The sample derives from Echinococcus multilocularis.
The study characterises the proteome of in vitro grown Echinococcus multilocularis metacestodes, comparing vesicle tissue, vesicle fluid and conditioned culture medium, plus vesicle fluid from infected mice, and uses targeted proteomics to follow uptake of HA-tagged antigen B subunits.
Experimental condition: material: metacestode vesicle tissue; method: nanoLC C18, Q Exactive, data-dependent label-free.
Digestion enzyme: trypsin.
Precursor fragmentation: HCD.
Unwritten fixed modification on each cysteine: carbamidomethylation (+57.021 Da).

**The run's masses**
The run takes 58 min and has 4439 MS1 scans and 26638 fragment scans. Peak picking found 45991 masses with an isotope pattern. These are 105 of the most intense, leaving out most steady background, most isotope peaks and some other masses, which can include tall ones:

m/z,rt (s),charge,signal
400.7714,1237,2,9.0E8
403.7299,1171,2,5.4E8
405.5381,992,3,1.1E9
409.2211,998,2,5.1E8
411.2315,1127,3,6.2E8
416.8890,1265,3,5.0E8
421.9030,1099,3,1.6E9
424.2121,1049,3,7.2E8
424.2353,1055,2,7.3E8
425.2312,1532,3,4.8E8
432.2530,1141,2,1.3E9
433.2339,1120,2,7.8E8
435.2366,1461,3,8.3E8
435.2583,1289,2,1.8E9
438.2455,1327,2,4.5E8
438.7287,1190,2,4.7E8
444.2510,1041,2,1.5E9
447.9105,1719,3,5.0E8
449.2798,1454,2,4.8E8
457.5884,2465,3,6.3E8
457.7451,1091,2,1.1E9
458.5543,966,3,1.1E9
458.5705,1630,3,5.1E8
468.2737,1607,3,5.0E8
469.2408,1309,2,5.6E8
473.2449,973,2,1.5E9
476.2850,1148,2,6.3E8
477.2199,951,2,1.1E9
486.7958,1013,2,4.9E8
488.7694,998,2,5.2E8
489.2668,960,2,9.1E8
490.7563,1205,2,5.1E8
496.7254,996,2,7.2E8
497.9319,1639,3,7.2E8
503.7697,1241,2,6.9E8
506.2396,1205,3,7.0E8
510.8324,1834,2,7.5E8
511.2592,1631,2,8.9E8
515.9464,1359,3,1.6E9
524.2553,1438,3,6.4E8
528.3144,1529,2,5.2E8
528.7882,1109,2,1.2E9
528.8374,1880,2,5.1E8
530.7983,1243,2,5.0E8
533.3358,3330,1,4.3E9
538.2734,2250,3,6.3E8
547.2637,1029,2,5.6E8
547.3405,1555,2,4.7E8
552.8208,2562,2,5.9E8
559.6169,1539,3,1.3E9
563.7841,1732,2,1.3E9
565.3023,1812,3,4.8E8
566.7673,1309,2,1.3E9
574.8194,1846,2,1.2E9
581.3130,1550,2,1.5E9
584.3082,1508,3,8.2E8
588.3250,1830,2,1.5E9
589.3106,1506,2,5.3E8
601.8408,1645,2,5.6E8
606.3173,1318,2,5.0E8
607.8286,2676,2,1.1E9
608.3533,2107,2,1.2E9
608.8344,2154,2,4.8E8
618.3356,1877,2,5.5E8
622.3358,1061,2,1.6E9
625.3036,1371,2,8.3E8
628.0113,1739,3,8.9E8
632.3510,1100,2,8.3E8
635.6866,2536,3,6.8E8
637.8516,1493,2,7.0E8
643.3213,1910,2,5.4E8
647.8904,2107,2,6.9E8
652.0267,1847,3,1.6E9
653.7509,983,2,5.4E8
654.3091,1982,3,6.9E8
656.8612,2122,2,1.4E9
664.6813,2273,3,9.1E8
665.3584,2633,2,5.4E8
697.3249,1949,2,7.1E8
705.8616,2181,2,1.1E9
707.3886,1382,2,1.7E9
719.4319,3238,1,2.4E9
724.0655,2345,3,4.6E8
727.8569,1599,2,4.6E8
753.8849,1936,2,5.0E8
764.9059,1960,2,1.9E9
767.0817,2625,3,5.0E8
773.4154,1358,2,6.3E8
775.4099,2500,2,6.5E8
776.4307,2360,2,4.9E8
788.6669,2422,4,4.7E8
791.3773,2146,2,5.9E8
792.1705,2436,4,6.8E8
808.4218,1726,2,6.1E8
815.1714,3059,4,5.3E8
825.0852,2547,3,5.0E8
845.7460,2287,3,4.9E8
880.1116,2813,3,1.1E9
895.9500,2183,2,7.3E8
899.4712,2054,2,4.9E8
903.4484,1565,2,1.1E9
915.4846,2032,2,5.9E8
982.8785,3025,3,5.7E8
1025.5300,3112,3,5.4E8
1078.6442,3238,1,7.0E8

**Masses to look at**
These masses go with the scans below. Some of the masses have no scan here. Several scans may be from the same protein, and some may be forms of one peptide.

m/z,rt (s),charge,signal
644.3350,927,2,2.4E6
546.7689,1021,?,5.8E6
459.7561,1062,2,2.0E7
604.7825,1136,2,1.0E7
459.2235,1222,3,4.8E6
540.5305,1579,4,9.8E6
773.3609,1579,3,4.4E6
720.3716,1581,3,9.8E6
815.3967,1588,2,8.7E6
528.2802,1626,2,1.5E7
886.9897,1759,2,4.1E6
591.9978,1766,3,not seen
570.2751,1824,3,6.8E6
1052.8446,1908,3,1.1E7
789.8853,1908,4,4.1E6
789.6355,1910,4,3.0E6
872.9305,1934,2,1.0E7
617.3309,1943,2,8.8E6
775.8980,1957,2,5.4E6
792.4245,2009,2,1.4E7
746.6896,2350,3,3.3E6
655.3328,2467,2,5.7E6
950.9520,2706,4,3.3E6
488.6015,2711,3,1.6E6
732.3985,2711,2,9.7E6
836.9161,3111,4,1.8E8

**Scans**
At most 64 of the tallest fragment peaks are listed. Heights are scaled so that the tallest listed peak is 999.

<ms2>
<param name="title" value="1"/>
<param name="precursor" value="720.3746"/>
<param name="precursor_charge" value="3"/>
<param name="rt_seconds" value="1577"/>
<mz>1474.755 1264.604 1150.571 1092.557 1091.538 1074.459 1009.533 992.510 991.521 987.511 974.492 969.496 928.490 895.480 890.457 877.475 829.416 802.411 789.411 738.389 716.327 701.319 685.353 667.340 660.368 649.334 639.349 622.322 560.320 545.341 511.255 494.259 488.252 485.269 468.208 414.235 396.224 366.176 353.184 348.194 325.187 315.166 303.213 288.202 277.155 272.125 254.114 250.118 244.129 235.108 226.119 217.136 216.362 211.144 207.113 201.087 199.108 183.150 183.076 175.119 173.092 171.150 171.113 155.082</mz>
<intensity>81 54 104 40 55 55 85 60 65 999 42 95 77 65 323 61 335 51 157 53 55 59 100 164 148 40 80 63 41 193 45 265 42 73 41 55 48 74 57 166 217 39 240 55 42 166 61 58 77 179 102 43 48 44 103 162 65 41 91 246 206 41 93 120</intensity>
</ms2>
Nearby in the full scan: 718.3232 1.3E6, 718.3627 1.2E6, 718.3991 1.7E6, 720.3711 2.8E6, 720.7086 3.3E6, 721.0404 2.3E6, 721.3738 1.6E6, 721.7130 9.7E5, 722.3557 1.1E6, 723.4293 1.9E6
Proposed sequence: EAAVDKAPLNYPTEDLEKR
Est. probability: 99%
Source protein: Hydroxymethylglutaryl-CoA synthase (EmuJ_000283100, A0A068XUR4)
What each peak is: {"y1+": 175.119, "y2+": 303.213, "y4+": 545.341, "y5+": 660.368, "y6+": 789.411, "y7+": 890.457, "y8+": 987.511, "y8++": 494.259, "y9+": 1150.571, "y12+": 1474.755, "b2+": 201.087, "b3+": 272.125, "b7+": 685.353, "b10+": 1009.533, "y8-H2O+": 969.496, "b2-H2O+": 183.076, "b3-H2O+": 254.114, "b4-H2O+": 353.184, "b5-H2O+": 468.208, "b7-H2O+": 667.340, "b9-H2O+": 877.475, "b10-H2O+": 991.521, "b10-NH3+": 992.510, "a2+": 173.092, "a3+": 244.129, "int AV": 171.113, "int PL-CO": 183.150, "int PT": 199.108, "int PL": 211.144, "int DKA": 315.166, "int PLN": 325.187, "int APLN": 396.224, "int AVDK": 414.235, "int PLNY": 488.252}

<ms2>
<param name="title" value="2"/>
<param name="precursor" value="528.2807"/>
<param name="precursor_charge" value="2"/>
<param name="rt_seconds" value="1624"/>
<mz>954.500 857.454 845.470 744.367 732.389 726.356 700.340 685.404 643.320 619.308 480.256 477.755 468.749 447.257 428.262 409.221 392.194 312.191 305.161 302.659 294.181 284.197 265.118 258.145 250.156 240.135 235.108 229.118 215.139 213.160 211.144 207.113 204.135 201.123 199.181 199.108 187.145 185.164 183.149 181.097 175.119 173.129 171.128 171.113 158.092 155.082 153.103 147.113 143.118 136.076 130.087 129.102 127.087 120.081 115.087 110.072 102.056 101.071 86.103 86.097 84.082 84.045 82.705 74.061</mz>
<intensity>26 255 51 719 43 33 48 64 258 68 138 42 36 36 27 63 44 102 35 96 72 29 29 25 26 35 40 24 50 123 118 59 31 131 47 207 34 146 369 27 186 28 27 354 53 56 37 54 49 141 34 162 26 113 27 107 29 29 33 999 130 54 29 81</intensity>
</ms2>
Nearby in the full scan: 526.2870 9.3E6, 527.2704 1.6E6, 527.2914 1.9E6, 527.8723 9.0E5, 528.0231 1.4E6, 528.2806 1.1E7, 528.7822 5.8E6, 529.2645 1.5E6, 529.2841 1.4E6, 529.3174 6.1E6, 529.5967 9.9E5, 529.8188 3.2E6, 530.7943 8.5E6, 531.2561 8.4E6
Proposed sequence: TPITYASFR
Est. probability: 99%
Source protein: Hydroxymethylglutaryl-CoA synthase (EmuJ_000283100, A0A068XUR4)
What each peak is: {"y1+": 175.119, "y3+": 409.221, "y4+": 480.256, "y5+": 643.320, "y6+": 744.367, "y7+": 857.454, "y8+": 954.500, "y8++": 477.755, "b2+": 199.108, "b3+": 312.191, "y1-NH3+": 158.092, "y2-NH3+": 305.161, "y3-NH3+": 392.194, "y6-H2O+": 726.356, "y8-H2O++": 468.749, "b2-H2O+": 181.097, "b3-H2O+": 294.181, "a1+": 74.061, "a2+": 171.113, "a3+": 284.197, "int PI-CO": 183.149, "int IT-CO": 187.145, "int YA-CO": 207.113, "int PI": 211.144, "int IT": 215.139, "int YA": 235.108, "int TY": 265.118, "imm(L/I)": 86.097, "imm(F)": 120.081, "imm(Y)": 136.076}

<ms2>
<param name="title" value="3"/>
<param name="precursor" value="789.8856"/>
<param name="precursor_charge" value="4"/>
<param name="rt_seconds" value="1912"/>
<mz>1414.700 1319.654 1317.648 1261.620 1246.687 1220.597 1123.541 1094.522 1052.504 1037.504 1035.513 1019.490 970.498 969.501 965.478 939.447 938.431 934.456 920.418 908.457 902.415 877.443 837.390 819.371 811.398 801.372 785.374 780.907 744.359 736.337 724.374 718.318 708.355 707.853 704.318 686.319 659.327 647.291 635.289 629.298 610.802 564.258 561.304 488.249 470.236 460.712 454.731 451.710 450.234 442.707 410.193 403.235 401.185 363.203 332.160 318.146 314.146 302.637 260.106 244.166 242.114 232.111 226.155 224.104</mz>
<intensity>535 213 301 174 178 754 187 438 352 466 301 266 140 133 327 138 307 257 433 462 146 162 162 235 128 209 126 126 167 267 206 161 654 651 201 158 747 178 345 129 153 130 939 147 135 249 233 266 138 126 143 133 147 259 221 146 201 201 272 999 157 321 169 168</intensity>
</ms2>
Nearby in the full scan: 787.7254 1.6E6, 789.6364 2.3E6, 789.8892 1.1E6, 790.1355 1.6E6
Proposed sequence: GGSHGPAATTTVGPSFVSEPPPASGPSYPGYPK at M+2
Est. probability: 99%
Source protein: Marvel (EmuJ_001135300, A0A068YGB2)
What each peak is: {"y2+": 244.166, "y5+": 561.304, "y7+": 811.398, "y8+": 908.457, "y8++": 454.731, "y9+": 965.478, "y10+": 1052.504, "y11+": 1123.541, "y12+": 1220.597, "y12++": 610.802, "y13+": 1317.648, "y13++": 659.327, "y14+": 1414.700, "y14++": 707.853, "b7+": 564.258, "b8+": 635.289, "b8++": 318.146, "b9+": 736.337, "b10+": 837.390, "b11+": 938.431, "b12+": 1037.504, "b13+": 1094.522, "y2-H2O+": 226.155, "b10-H2O+": 819.371, "b10-H2O++": 410.193, "b11-H2O+": 920.418, "b11-H2O++": 460.712, "b12-H2O+": 1019.490, "int GPS-H2O": 224.104, "int GPS": 242.114, "int PSF": 332.160, "int PPPA": 363.203, "int PPPAS": 450.234, "y14++ isotope": 708.355}

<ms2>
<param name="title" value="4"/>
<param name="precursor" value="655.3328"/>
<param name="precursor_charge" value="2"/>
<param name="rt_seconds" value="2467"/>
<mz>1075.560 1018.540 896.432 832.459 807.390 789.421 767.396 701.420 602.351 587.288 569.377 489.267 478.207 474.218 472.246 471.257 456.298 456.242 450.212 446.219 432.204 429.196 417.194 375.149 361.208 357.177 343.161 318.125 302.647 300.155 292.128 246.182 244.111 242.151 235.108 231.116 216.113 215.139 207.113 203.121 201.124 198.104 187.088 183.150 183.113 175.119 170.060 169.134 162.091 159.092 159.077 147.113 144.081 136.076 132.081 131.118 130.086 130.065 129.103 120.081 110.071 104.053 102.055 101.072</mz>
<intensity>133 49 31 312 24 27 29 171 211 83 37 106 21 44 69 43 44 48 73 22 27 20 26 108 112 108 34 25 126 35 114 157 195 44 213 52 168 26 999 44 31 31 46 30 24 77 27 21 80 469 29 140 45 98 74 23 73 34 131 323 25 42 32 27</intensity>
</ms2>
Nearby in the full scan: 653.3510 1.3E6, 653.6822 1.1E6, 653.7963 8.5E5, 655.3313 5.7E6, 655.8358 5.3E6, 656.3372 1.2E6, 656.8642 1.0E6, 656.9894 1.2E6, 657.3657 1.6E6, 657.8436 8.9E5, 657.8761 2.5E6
Proposed sequence: SFGWMVLQDVK
Est. probability: 99%
Source protein: Hydroxymethylglutaryl-CoA synthase (EmuJ_000283100, A0A068XUR4)
What each peak is: {"y1+": 147.113, "y2+": 246.182, "y3+": 361.208, "y4+": 489.267, "y5+": 602.351, "y6+": 701.420, "y7+": 832.459, "y8+": 1018.540, "y9+": 1075.560, "b2+": 235.108, "b3+": 292.128, "b4+": 478.207, "y1-H2O+": 129.103, "y1-NH3+": 130.086, "y4-H2O+": 471.257, "a2+": 207.113, "a4+": 450.212, "int MV-CO": 203.121, "int GW-CO": 216.113, "int MV": 231.116, "int LQ": 242.151, "int GW": 244.111, "int WM": 318.125, "int QDV": 343.161, "int LQD": 357.177, "int GWM": 375.149, "int WMV": 417.194, "int GWMV": 474.218, "imm(Q)": 101.072, "imm(M)": 104.053, "imm(F)": 120.081, "imm(W)": 159.092}

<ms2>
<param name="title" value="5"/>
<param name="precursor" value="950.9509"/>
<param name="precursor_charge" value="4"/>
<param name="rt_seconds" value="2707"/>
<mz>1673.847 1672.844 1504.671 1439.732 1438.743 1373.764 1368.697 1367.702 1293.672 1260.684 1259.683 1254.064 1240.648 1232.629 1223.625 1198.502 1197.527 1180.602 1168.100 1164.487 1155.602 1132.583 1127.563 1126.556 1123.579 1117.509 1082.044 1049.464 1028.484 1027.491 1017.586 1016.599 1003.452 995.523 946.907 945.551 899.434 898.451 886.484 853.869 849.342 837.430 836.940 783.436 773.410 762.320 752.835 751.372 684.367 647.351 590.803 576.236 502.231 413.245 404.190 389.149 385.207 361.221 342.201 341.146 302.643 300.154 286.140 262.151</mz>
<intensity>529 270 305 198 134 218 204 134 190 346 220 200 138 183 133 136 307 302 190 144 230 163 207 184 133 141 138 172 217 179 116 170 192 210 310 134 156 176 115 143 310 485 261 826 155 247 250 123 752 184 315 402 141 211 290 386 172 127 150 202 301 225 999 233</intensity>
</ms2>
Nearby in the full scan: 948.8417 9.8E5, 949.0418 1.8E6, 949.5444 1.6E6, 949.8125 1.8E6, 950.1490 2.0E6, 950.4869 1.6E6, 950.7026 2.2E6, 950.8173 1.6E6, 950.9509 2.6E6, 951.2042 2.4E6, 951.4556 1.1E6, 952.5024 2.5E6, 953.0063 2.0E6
Proposed sequence: ITRPTDVPDQGLLCDLLWSDPDKDVTSWGDNDR at M+1
Est. probability: 99%
Source protein: Serine/threonine-protein phosphatase (EmuJ_001031100, A0A068YKA1)
What each peak is: {"y3+": 404.190, "y5+": 576.236, "y6+": 762.320, "y7+": 849.342, "y9+": 1049.464, "y10+": 1164.487, "y13+": 1504.671, "y13++": 752.835, "y13+++": 502.231, "y15++": 853.869, "y16++": 946.907, "y17++": 1003.452, "y19++": 1117.509, "y20++": 1197.527, "y21++": 1254.064, "b6+": 684.367, "b7+": 783.436, "b9+": 995.523, "b10+": 1123.579, "b11+": 1180.602, "b11++": 590.803, "b12+": 1293.672, "b12++": 647.351, "b19-H2O++": 1082.044, "int PDQ": 341.146, "int DLL": 342.201, "int LCD": 389.149}

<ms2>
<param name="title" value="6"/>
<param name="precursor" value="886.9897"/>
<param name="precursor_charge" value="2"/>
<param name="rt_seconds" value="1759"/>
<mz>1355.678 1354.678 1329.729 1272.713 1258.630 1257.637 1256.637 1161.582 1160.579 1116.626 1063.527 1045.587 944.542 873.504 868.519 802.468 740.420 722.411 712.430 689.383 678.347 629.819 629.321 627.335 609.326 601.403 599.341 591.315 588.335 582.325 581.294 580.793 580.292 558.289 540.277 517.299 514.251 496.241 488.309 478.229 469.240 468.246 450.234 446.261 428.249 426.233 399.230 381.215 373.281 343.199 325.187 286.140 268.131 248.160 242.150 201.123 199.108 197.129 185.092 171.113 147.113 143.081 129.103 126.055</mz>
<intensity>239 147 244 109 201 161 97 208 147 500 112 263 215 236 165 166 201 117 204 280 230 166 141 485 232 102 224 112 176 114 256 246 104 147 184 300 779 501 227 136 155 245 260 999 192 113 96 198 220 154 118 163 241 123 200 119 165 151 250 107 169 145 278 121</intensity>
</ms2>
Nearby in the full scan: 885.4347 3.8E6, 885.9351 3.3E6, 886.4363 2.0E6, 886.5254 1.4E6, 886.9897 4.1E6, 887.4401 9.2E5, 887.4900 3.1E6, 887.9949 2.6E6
Proposed sequence: AAVTTGGVATAALTAAPTTK
Est. probability: 99%
Source protein: Hydroxymethylglutaryl-CoA synthase (EmuJ_000283100, A0A068XUR4)
What each peak is: {"y1+": 147.113, "y2+": 248.160, "y4+": 446.261, "y5+": 517.299, "y6+": 588.335, "y7+": 689.383, "y8+": 802.468, "y9+": 873.504, "y10+": 944.542, "y11+": 1045.587, "y12+": 1116.626, "y14+": 1272.713, "y15+": 1329.729, "b2+": 143.081, "b3+": 242.150, "b4+": 343.199, "b7+": 558.289, "y1-H2O+": 129.103, "y4-H2O+": 428.249, "y13-H2O++": 599.341, "b4-H2O+": 325.187, "b5-H2O+": 426.233, "b7-H2O+": 540.277}

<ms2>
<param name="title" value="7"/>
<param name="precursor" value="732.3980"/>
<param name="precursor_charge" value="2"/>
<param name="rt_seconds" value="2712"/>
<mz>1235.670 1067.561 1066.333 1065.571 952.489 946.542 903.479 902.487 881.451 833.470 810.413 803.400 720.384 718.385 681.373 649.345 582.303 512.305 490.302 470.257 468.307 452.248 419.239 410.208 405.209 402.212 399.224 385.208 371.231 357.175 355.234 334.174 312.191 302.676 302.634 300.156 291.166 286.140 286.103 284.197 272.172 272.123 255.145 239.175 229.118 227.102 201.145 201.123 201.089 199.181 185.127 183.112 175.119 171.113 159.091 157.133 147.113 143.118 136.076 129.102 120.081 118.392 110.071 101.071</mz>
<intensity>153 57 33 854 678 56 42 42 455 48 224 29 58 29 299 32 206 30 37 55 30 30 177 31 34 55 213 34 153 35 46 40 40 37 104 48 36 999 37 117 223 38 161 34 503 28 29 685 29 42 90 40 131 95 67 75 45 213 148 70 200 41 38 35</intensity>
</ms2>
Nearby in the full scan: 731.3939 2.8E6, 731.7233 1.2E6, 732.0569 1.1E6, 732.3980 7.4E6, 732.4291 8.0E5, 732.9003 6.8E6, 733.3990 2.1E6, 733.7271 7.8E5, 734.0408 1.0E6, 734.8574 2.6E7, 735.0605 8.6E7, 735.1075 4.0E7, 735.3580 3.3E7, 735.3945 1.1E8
Proposed sequence: DIGILAAEVYFPR
Est. probability: 99%
Source protein: Hydroxymethylglutaryl-CoA synthase (EmuJ_000283100, A0A068XUR4)
What each peak is: {"y1+": 175.119, "y2+": 272.172, "y3+": 419.239, "y4+": 582.303, "y5+": 681.373, "y6+": 810.413, "y7+": 881.451, "y8+": 952.489, "y9+": 1065.571, "y11+": 1235.670, "b2+": 229.118, "b3+": 286.140, "b4+": 399.224, "b5+": 512.305, "y2-NH3+": 255.145, "y3-NH3+": 402.212, "a2+": 201.123, "a4+": 371.231, "int IG-CO": 143.118, "int LA-CO": 157.133, "int IG": 171.113, "int LA": 185.127, "int AAE": 272.123, "int IGI": 284.197, "int AEV": 300.156, "int GILA": 355.234, "int LAAE": 385.208, "int VYF": 410.208, "imm(F)": 120.081, "imm(Y)": 136.076}

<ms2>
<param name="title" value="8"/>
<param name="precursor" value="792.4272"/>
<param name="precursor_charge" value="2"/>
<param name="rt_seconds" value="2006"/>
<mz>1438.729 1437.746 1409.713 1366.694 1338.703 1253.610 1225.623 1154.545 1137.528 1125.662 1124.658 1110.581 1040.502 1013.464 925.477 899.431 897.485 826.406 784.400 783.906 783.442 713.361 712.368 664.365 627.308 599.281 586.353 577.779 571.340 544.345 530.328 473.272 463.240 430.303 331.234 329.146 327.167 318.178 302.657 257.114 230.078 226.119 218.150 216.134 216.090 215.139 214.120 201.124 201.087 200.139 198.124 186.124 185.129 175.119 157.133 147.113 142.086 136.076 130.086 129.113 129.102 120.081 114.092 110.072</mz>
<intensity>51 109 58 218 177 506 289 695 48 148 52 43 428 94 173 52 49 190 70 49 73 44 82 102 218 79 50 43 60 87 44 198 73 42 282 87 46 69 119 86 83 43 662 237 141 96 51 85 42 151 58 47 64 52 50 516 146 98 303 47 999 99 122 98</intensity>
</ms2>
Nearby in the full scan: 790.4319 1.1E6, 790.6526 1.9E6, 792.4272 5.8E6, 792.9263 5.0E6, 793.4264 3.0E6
Proposed sequence: [+42.0106]-VDADRLNVDNVIAK
Est. probability: 99%
Source protein: Serine/threonine-protein phosphatase (EmuJ_001031100, A0A068YKA1)
What each peak is: {"y1+": 147.113, "y2+": 218.150, "y3+": 331.234, "y4+": 430.303, "y5+": 544.345, "y10++": 571.340, "y12++": 664.365, "b1+": 142.086, "b2+": 257.114, "b5+": 599.281, "b6+": 712.368, "b7+": 826.406, "b8+": 925.477, "b8++": 463.240, "b9+": 1040.502, "b10+": 1154.545, "b10++": 577.779, "b11+": 1253.610, "b11++": 627.308, "b12+": 1366.694, "b13+": 1437.746, "y1-H2O+": 129.102, "y1-NH3+": 130.086, "y2-H2O+": 200.139, "y2-NH3+": 201.124, "b10-NH3+": 1137.528, "a1+": 114.092, "a8+": 897.485, "a11+": 1225.623, "a12+": 1338.703, "parent-NH3++": 783.906, "int IA-CO": 157.133, "int IA": 185.129, "int NV-CO": 186.124, "int NV": 214.120, "int DN": 230.078, "int NVD": 329.146, "imm(R)": 129.113}

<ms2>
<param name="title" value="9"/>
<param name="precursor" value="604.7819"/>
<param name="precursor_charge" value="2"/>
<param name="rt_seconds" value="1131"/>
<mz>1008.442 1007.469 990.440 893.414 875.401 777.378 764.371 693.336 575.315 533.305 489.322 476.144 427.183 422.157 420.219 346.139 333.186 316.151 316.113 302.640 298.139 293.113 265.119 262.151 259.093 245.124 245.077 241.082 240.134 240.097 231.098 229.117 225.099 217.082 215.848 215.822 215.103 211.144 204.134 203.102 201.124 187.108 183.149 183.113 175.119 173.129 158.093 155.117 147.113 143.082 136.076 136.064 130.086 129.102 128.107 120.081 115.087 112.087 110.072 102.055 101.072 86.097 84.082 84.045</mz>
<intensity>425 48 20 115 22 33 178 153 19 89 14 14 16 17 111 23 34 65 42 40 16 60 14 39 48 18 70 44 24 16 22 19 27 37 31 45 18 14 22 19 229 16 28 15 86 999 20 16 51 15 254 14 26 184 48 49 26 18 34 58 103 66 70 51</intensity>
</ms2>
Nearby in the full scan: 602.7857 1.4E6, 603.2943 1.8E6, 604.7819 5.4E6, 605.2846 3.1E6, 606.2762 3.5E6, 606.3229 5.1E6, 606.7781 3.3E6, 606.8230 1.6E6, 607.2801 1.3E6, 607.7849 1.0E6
Proposed sequence: TVDEACLSASR
Est. probability: 99%
Source protein: Hydroxymethylglutaryl-CoA synthase (EmuJ_000283100, A0A068XUR4)
What each peak is: {"y1+": 175.119, "y2+": 262.151, "y3+": 333.186, "y4+": 420.219, "y5+": 533.305, "y6+": 693.336, "y7+": 764.371, "y8+": 893.414, "y9+": 1008.442, "b2+": 201.124, "b3+": 316.151, "y1-NH3+": 158.093, "y2-NH3+": 245.124, "y8-H2O+": 875.401, "y9-H2O+": 990.440, "b2-H2O+": 183.113, "b3-H2O+": 298.139, "b4-H2O+": 427.183, "a2+": 173.129, "int VD-CO": 187.108, "int VD": 215.103, "int DE-CO": 217.082, "int DE": 245.077, "int DEA": 316.113, "int DEAC": 476.144, "imm(E-H2O)": 84.045, "imm(L/I)": 86.097, "imm(E)": 102.055, "imm(R-NH3)": 112.087}

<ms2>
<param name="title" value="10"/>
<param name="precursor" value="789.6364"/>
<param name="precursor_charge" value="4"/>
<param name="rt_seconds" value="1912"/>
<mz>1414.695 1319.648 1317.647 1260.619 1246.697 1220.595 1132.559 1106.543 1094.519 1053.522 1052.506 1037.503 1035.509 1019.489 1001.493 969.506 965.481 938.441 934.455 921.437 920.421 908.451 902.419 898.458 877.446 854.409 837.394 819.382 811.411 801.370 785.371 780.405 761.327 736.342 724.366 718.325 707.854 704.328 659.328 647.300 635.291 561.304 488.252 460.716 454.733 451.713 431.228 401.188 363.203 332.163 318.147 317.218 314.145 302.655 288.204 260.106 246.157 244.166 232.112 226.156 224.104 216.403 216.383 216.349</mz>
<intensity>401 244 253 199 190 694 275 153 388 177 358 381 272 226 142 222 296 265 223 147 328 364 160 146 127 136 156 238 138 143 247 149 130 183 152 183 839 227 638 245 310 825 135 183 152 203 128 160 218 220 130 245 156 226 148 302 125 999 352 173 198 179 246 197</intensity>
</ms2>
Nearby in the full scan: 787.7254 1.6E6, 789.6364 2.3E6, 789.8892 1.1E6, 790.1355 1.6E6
Proposed sequence: GGSHGPAATTTVGPSFVSEPPPASGPSYPGYPK at M+1
Est. probability: 99%
Source protein: Marvel (EmuJ_001135300, A0A068YGB2)
What each peak is: {"y2+": 244.166, "y5+": 561.304, "y6+": 724.366, "y8+": 908.451, "y8++": 454.733, "y9+": 965.481, "y10+": 1052.506, "y12+": 1220.595, "y13+": 1317.647, "y13++": 659.328, "y14+": 1414.695, "y14++": 707.854, "y25++": 1260.619, "b8+": 635.291, "b8++": 318.147, "b9+": 736.342, "b10+": 837.394, "b11+": 938.441, "b12+": 1037.503, "b13+": 1094.519, "y2-H2O+": 226.156, "b9-H2O+": 718.325, "b10-H2O+": 819.382, "b11-H2O+": 920.421, "b11-H2O++": 460.716, "b12-H2O+": 1019.489, "int PSF": 332.163, "int PPPA": 363.203, "int PSFV": 431.228, "int PSFVSE": 647.300}

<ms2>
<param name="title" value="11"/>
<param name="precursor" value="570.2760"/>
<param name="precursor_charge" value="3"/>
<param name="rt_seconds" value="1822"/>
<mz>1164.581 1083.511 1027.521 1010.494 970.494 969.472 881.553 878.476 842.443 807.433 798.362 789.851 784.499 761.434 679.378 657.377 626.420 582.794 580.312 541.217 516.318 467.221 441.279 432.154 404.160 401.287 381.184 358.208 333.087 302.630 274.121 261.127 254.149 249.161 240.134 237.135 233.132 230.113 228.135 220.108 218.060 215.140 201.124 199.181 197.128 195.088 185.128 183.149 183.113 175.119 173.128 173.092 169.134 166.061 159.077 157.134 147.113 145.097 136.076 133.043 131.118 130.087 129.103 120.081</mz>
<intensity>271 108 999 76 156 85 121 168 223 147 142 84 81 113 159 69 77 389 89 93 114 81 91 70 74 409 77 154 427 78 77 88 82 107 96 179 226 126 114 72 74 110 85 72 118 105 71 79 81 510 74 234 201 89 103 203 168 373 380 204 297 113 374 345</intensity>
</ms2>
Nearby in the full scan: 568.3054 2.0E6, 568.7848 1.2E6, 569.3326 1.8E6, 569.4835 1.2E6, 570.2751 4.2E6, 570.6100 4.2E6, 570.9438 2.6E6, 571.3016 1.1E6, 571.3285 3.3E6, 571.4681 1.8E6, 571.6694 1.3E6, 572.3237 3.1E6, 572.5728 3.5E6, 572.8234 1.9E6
Proposed sequence: ICGDVHGQYYDLLR
Est. probability: 99%
Source protein: Serine/threonine-protein phosphatase (EmuJ_001031100, A0A068YKA1)
What each peak is: {"y1+": 175.119, "y3+": 401.287, "y4+": 516.318, "y5+": 679.378, "y6+": 842.443, "y7+": 970.494, "y8+": 1027.521, "y9+": 1164.581, "y9++": 582.794, "y13++": 798.362, "b2+": 274.121, "y8-NH3+": 1010.494, "y13-NH3++": 789.851, "int CGD": 333.087, "int CGDV": 432.154, "imm(C(cam))": 133.043, "imm(Y)": 136.076}

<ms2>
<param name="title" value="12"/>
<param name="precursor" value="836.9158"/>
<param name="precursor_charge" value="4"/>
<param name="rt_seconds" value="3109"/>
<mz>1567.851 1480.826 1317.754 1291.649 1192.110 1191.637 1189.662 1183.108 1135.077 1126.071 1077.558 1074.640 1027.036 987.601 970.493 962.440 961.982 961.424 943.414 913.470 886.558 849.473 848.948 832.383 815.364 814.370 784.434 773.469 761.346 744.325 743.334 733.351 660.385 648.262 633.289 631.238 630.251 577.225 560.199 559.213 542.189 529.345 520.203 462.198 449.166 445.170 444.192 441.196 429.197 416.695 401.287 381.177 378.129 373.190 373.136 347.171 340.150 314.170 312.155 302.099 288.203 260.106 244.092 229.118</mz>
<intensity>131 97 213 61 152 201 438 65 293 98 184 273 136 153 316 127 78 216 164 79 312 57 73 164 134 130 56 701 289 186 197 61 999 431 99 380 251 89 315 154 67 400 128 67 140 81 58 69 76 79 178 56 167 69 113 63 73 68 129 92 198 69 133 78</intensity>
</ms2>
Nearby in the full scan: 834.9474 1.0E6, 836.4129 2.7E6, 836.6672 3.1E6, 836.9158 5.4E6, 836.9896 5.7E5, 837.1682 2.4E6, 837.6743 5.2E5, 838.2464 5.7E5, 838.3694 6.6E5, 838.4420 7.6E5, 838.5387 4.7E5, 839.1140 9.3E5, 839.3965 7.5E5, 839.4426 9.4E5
Proposed sequence: no confident match

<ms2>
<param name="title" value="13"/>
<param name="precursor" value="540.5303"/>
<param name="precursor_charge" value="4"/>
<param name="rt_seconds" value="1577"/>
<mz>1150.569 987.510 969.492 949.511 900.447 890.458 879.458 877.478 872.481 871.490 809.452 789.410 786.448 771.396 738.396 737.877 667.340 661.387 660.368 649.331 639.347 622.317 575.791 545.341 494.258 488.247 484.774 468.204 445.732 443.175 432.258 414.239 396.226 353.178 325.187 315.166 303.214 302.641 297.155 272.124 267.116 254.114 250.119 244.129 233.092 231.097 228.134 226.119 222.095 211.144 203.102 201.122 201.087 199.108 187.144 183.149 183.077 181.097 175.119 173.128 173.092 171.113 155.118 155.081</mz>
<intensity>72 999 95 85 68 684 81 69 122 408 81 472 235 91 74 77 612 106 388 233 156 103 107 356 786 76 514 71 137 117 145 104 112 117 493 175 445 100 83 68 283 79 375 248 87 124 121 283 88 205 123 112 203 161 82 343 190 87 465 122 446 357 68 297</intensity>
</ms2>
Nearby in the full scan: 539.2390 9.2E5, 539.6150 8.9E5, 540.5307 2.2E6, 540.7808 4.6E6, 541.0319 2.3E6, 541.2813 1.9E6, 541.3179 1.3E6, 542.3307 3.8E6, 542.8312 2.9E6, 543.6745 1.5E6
Same neutral mass as scan 1, at another charge and at about the same time. The peaks in common include that scan's y2+, y4+, y5+, y6+, y7+, y8+, y8++ and y9+.
Proposed sequence: EAAVDKAPLNYPTEDLEKR
Est. probability: 99%
Source protein: Hydroxymethylglutaryl-CoA synthase (EmuJ_000283100, A0A068XUR4)
What each peak is: {"y1+": 175.119, "y2+": 303.214, "y3+": 432.258, "y4+": 545.341, "y5+": 660.368, "y6+": 789.410, "y7+": 890.458, "y7++": 445.732, "y8+": 987.510, "y8++": 494.258, "y9+": 1150.569, "y9++": 575.791, "y12++": 737.877, "b2+": 201.087, "b3+": 272.124, "y6-H2O+": 771.396, "y8-H2O+": 969.492, "b2-H2O+": 183.077, "b3-H2O+": 254.114, "b4-H2O+": 353.178, "b5-H2O+": 468.204, "b7-H2O+": 667.340, "b9-H2O+": 877.478, "a2+": 173.092, "a3+": 244.129, "int AV": 171.113, "int PT-H2O": 181.097, "int PL-CO": 183.149, "int PT": 199.108, "int TE-CO": 203.102, "int PL": 211.144, "int LN": 228.134, "int TE": 231.097, "int DKA": 315.166, "int PLN": 325.187, "int APLN": 396.226, "int PTED": 443.175, "int PLNY": 488.247}

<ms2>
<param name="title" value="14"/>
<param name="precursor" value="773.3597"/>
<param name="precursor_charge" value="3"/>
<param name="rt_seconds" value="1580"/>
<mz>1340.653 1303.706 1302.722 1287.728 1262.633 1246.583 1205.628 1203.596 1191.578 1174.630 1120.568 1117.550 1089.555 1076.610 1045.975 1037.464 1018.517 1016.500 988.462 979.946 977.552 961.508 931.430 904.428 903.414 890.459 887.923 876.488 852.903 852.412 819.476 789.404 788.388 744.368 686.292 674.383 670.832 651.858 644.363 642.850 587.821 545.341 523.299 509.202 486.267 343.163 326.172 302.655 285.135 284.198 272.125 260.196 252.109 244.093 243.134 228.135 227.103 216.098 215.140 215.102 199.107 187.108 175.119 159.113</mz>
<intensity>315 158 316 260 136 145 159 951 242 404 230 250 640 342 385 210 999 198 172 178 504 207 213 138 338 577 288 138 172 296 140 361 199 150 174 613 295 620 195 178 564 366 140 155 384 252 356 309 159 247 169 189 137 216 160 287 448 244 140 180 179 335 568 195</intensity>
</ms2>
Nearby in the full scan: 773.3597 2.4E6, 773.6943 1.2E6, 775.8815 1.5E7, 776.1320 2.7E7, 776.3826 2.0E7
Proposed sequence: AGVN[+0.9840]NSASEFHNAGATDESALVR
Est. probability: 95%
Source protein: Hydroxymethylglutaryl-CoA synthase (EmuJ_000283100, A0A068XUR4)
What each peak is: {"y1+": 175.119, "y5+": 545.341, "y6+": 674.383, "y7+": 789.404, "y8+": 890.459, "y10+": 1018.517, "y11+": 1089.555, "y12+": 1203.596, "y13+": 1340.653, "y13++": 670.832, "y14++": 744.368, "y16++": 852.412, "y17++": 887.923, "y18++": 931.430, "y19++": 988.462, "y20++": 1045.975, "b3+": 228.135, "b4+": 343.163, "y19-NH3++": 979.946, "y20-NH3++": 1037.464, "int VN[+0.9840]-CO": 187.108, "int VN[+0.9840]": 215.102, "int HN": 252.109, "int GVN[+0.9840]": 272.125, "int ALV": 284.198, "int FH": 285.135}

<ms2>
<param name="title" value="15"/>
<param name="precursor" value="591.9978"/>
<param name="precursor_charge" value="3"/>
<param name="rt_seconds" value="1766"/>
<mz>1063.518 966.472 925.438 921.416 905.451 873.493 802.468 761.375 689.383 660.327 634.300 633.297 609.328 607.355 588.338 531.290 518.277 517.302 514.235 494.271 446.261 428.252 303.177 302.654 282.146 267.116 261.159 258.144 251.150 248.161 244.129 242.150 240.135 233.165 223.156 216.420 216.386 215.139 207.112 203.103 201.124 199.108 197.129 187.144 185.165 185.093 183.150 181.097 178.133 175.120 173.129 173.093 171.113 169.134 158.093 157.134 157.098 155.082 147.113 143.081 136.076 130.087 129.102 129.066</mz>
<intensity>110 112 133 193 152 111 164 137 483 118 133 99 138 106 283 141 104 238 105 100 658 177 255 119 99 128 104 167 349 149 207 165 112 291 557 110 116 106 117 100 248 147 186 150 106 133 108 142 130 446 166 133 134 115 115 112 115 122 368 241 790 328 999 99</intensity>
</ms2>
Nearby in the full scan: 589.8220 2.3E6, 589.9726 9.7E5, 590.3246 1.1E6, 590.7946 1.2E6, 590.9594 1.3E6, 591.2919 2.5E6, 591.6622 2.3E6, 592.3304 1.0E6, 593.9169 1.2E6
Proposed sequence: AAVTTGGVATAALTAAPTTK at M+1
Est. probability: 99%
Source protein: Hydroxymethylglutaryl-CoA synthase (EmuJ_000283100, A0A068XUR4)
What each peak is: {"y1+": 147.113, "y2+": 248.161, "y4+": 446.261, "y5+": 517.302, "y6+": 588.338, "y7+": 689.383, "y8+": 802.468, "b2+": 143.081, "b3+": 242.150, "y1-H2O+": 129.102, "y1-NH3+": 130.087, "y4-H2O+": 428.252, "int AAP": 240.135, "int ATA": 244.129}

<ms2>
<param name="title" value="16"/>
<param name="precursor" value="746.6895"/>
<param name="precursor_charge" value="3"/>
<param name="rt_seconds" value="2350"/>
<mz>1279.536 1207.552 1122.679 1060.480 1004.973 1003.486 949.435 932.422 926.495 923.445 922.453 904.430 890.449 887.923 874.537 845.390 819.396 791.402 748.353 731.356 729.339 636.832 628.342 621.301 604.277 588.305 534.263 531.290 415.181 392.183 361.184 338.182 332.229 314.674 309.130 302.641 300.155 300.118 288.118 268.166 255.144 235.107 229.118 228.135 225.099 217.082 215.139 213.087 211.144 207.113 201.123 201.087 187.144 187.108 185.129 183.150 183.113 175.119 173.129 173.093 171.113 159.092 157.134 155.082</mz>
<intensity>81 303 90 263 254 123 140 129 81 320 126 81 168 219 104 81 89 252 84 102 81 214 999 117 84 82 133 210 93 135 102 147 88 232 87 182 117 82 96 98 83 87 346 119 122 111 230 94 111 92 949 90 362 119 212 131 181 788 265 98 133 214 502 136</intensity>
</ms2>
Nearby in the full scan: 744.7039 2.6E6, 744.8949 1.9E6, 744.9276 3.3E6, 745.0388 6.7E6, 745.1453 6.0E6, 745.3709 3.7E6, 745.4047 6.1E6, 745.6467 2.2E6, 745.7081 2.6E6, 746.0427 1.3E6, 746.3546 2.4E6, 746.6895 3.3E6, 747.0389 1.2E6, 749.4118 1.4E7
Proposed sequence: ISETADVEAIFGASSHSPFDR at M+2
Est. probability: 90%
Source protein: Hydroxymethylglutaryl-CoA synthase (EmuJ_000283100, A0A068XUR4)
What each peak is: {"y1+": 175.119, "y4+": 534.263, "y5+": 621.301, "y8+": 932.422, "y10+": 1060.480, "y11+": 1207.552, "y11++": 604.277, "b2+": 201.123, "b8+": 845.390, "y5-NH3++": 302.641, "b2-H2O+": 183.113, "a2+": 173.129, "int TAD": 288.118, "int VEA": 300.155, "int ADVE": 415.181}

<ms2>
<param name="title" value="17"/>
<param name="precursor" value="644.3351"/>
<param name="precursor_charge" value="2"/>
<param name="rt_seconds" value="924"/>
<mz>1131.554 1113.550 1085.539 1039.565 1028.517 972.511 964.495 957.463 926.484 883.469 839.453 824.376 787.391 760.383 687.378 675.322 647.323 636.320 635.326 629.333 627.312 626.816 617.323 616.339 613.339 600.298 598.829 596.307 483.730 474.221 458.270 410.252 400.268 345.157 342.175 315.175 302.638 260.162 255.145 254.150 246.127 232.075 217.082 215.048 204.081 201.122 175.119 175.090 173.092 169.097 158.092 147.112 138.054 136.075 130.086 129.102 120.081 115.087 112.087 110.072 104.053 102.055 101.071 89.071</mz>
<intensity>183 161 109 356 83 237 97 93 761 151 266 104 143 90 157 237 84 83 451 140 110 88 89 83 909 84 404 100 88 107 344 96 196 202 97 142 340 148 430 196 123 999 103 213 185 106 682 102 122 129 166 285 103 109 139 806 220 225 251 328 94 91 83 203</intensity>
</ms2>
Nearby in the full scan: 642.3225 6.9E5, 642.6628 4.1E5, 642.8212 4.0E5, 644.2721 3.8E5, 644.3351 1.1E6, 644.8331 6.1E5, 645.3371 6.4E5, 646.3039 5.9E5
Proposed sequence: RAVCGGGATSVPR
Est. probability: 15%
Runners-up: RKQEAEEIER (10%); another sequence or form (75%)
Another sequence also explains some of the peaks.
Source protein: Sec1 family domain containing protein 1 (EmuJ_000767000, A0A068Y5N2), if the peptide is right
What each peak is for the first candidate: {"y1+": 175.119, "y4+": 458.270, "y7+": 687.378, "y12+": 1131.554, "b12+": 1113.550, "y1-NH3+": 158.092, "y2-NH3+": 255.145, "parent-H2O++": 635.326, "imm(R-NH3)": 112.087}

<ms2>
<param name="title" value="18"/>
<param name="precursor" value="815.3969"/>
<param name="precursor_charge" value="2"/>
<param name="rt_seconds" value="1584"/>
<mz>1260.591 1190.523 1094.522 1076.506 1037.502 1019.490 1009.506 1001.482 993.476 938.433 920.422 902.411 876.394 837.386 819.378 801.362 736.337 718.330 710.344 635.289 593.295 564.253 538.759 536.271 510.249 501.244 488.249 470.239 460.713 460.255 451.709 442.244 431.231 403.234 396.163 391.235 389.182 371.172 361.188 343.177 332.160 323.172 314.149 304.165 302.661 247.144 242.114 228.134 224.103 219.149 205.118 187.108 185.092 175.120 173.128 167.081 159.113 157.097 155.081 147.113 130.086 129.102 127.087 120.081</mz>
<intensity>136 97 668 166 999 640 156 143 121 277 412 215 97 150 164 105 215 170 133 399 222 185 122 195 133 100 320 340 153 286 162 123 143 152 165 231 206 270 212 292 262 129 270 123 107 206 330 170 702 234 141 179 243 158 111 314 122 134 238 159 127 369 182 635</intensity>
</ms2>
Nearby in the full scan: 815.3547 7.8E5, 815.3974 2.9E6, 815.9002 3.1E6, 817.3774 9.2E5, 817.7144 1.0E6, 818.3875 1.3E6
Proposed sequence: GGSHGPAATTTVGPSFVS
Est. probability: 99%
Source protein: Marvel (EmuJ_001135300, A0A068YGB2)
What each peak is: {"y2+": 205.118, "y5+": 536.271, "y6+": 593.295, "b5+": 396.163, "b7+": 564.253, "b8+": 635.289, "b9+": 736.337, "b10+": 837.386, "b11+": 938.433, "b12+": 1037.502, "b13+": 1094.522, "y2-H2O+": 187.108, "b9-H2O+": 718.330, "b10-H2O+": 819.378, "b11-H2O+": 920.422, "b11-H2O++": 460.713, "b12-H2O+": 1019.490, "b12-H2O++": 510.249, "b13-H2O+": 1076.506, "b13-H2O++": 538.759, "b15-H2O+": 1260.591, "a12+": 1009.506, "int GP-CO": 127.087, "int VG-CO": 129.102, "int GP": 155.081, "int VG": 157.097, "int PS-H2O": 167.081, "int PS": 185.092, "int FV-CO": 219.149, "int GPS-H2O": 224.103, "int GPS": 242.114, "int FV": 247.144, "int PSF-H2O": 314.149, "int PSF": 332.160, "int GPSF": 389.182, "int PSFV": 431.231, "imm(F)": 120.081}

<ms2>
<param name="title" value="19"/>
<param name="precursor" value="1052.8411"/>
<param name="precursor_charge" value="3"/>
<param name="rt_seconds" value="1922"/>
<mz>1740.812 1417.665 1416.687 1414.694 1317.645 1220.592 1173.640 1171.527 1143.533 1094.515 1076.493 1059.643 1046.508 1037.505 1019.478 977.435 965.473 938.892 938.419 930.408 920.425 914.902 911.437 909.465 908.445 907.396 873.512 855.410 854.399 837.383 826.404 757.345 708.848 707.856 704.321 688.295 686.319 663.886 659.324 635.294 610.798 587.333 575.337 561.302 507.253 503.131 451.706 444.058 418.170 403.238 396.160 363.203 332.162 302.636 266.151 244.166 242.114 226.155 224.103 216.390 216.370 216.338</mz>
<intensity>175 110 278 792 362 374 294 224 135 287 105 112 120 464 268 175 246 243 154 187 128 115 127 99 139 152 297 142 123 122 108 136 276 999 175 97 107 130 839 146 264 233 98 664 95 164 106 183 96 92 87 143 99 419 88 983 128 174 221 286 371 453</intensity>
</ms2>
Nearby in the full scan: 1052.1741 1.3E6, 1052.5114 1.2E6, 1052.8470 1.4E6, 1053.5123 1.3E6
Proposed sequence: GGSHGPAATTTVGPSFVSEPPPASGPSYPGYPK at M+2
Est. probability: 90%
Source protein: Marvel (EmuJ_001135300, A0A068YGB2)
What each peak is: {"y2+": 244.166, "y5+": 561.302, "y8+": 908.445, "y9+": 965.473, "y12+": 1220.592, "y12++": 610.798, "y13+": 1317.645, "y13++": 659.324, "y14+": 1414.694, "y14++": 707.856, "b5+": 396.160, "b8+": 635.294, "b10+": 837.383, "b11+": 938.419, "b12+": 1037.505, "b13+": 1094.515, "b19+": 1740.812, "y2-H2O+": 226.155, "b11-H2O+": 920.425, "b12-H2O+": 1019.478, "b13-H2O+": 1076.493, "parent-NH3+++": 1046.508, "int GPS-H2O": 224.103, "int GPS": 242.114, "int PPA": 266.151, "int PSF": 332.162, "int PPPA": 363.203, "int PPPASG": 507.253}

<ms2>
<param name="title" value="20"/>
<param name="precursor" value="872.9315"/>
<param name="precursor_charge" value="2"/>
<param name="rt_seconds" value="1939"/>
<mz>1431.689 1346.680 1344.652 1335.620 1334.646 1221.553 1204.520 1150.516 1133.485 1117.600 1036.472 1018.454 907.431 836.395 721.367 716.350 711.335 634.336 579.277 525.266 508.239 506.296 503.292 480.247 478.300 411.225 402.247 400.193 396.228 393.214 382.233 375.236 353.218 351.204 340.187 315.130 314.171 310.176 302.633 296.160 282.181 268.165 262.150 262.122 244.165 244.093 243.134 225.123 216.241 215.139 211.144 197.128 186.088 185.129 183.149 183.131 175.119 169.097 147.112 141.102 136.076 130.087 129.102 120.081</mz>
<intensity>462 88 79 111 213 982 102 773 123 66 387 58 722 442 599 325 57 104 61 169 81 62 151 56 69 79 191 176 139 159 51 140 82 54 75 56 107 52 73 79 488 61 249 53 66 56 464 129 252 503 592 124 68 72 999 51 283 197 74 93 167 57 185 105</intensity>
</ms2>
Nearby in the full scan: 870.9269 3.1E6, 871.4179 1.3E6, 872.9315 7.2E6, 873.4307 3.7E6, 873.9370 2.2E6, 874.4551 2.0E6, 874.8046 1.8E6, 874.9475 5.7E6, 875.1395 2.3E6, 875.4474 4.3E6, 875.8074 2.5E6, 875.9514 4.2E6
Proposed sequence: ELAPLANEADSMQISR
Est. probability: 99%
Source protein: Hydroxymethylglutaryl-CoA synthase (EmuJ_000283100, A0A068XUR4)
What each peak is: {"y1+": 175.119, "y2+": 262.150, "y3+": 375.236, "y4+": 503.292, "y5+": 634.336, "y6+": 721.367, "y7+": 836.395, "y8+": 907.431, "y9+": 1036.472, "y10+": 1150.516, "y11+": 1221.553, "y12+": 1334.646, "y13+": 1431.689, "y13++": 716.350, "b2+": 243.134, "b3+": 314.171, "b4+": 411.225, "y9-H2O+": 1018.454, "y10-NH3+": 1133.485, "y11-NH3+": 1204.520, "b2-H2O+": 225.123, "b3-H2O+": 296.160, "b4-H2O+": 393.214, "b5-H2O+": 506.296, "a2+": 215.139, "int AP-CO": 141.102, "int AP": 169.097, "int PL-CO": 183.149, "int LA": 185.129, "int AN": 186.088, "int PL": 211.144, "int NE": 244.093, "int LAP": 282.181, "int ANE": 315.130, "int APLA": 353.218, "int PLAN": 396.228, "int PLANE": 525.266}

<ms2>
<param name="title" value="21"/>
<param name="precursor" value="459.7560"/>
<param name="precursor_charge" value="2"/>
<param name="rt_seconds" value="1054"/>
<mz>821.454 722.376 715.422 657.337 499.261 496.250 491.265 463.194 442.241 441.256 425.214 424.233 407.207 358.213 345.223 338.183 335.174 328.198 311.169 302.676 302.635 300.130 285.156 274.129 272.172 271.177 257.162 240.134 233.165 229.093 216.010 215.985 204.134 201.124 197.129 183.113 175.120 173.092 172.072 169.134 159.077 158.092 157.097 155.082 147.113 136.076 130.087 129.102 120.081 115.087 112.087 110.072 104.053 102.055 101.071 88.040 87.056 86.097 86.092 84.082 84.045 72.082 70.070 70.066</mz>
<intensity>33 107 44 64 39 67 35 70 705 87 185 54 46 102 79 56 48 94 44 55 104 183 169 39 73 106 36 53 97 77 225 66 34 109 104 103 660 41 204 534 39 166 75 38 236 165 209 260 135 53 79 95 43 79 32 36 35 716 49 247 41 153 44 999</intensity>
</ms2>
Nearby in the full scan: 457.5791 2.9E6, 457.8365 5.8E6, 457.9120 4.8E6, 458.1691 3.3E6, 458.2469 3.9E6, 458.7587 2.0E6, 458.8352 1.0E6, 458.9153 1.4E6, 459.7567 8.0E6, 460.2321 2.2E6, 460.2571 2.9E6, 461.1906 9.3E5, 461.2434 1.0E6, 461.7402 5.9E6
Proposed sequence: PVNNAYIK
Est. probability: 99%
Source protein: Marvel (EmuJ_001135300, A0A068YGB2)
What each peak is: {"y1+": 147.113, "y6+": 722.376, "y7+": 821.454, "b2+": 197.129, "b3+": 311.169, "b4+": 425.214, "b5+": 496.250, "y1-H2O+": 129.102, "y1-NH3+": 130.087, "b4-H2O+": 407.207, "a2+": 169.134, "int NNA": 300.130, "int NNAY": 463.194, "imm(P)": 70.066, "imm(V)": 72.082, "imm(K-NH3)": 84.082, "imm(L/I)": 86.097, "imm(N)": 87.056, "imm(Y)": 136.076}

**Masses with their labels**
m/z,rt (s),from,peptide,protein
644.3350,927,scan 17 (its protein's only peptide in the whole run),RAVCGGGATSVPR (only a guess),"Sec1 family domain containing protein 1 (A0A068Y5N2), if the peptide is right (rests on one peptide)"
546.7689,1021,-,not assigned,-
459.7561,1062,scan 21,PVNNAYIK,Marvel (A0A068YGB2)
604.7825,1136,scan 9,TVDEACLSASR,Hydroxymethylglutaryl-CoA synthase (A0A068XUR4)
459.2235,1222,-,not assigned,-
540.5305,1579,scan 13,EAAVDKAPLNYPTEDLEKR,Hydroxymethylglutaryl-CoA synthase (A0A068XUR4)
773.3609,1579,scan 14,AGVN[+0.9840]NSASEFHNAGATDESALVR,Hydroxymethylglutaryl-CoA synthase (A0A068XUR4)
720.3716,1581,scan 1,EAAVDKAPLNYPTEDLEKR,Hydroxymethylglutaryl-CoA synthase (A0A068XUR4)
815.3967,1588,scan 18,GGSHGPAATTTVGPSFVS,Marvel (A0A068YGB2)
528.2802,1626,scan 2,TPITYASFR,Hydroxymethylglutaryl-CoA synthase (A0A068XUR4)
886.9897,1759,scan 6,AAVTTGGVATAALTAAPTTK,Hydroxymethylglutaryl-CoA synthase (A0A068XUR4)
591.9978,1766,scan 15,AAVTTGGVATAALTAAPTTK at M+1,Hydroxymethylglutaryl-CoA synthase (A0A068XUR4)
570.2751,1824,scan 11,ICGDVHGQYYDLLR,Serine/threonine-protein phosphatase (A0A068YKA1)
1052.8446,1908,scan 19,GGSHGPAATTTVGPSFVSEPPPASGPSYPGYPK at M+2,Marvel (A0A068YGB2)
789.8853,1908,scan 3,GGSHGPAATTTVGPSFVSEPPPASGPSYPGYPK at M+2,Marvel (A0A068YGB2)
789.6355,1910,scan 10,GGSHGPAATTTVGPSFVSEPPPASGPSYPGYPK at M+1,Marvel (A0A068YGB2)
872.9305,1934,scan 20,ELAPLANEADSMQISR,Hydroxymethylglutaryl-CoA synthase (A0A068XUR4)
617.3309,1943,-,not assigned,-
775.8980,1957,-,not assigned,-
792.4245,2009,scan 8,[+42.0106]-VDADRLNVDNVIAK,Serine/threonine-protein phosphatase (A0A068YKA1)
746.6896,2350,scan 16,ISETADVEAIFGASSHSPFDR at M+2,Hydroxymethylglutaryl-CoA synthase (A0A068XUR4)
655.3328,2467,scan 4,SFGWMVLQDVK,Hydroxymethylglutaryl-CoA synthase (A0A068XUR4)
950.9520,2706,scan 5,ITRPTDVPDQGLLCDLLWSDPDKDVTSWGDNDR at M+1,Serine/threonine-protein phosphatase (A0A068YKA1)
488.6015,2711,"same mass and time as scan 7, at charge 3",DIGILAAEVYFPR,Hydroxymethylglutaryl-CoA synthase (A0A068XUR4)
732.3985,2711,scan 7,DIGILAAEVYFPR,Hydroxymethylglutaryl-CoA synthase (A0A068XUR4)
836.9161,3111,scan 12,not assigned,-

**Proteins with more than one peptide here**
- Scans 1, 2, 4, 6, 7, 9, 13, 14, 15, 16 and 20: 9 peptides of Hydroxymethylglutaryl-CoA synthase (EmuJ_000283100, A0A068XUR4). These scans cover residues 4-16, 264-344, 408-428, 433-441 and 448-466 of its 491 residues.
- Scans 3, 10, 18, 19 and 21: 3 peptides of Marvel (EmuJ_001135300, A0A068YGB2). These scans cover residues 2-9 and 131-163 of its 174 residues.
- Scans 5, 8 and 11: 3 peptides of Serine/threonine-protein phosphatase (EmuJ_001031100, A0A068YKA1). These scans cover residues 2-15, 61-74 and 154-186 of its 354 residues.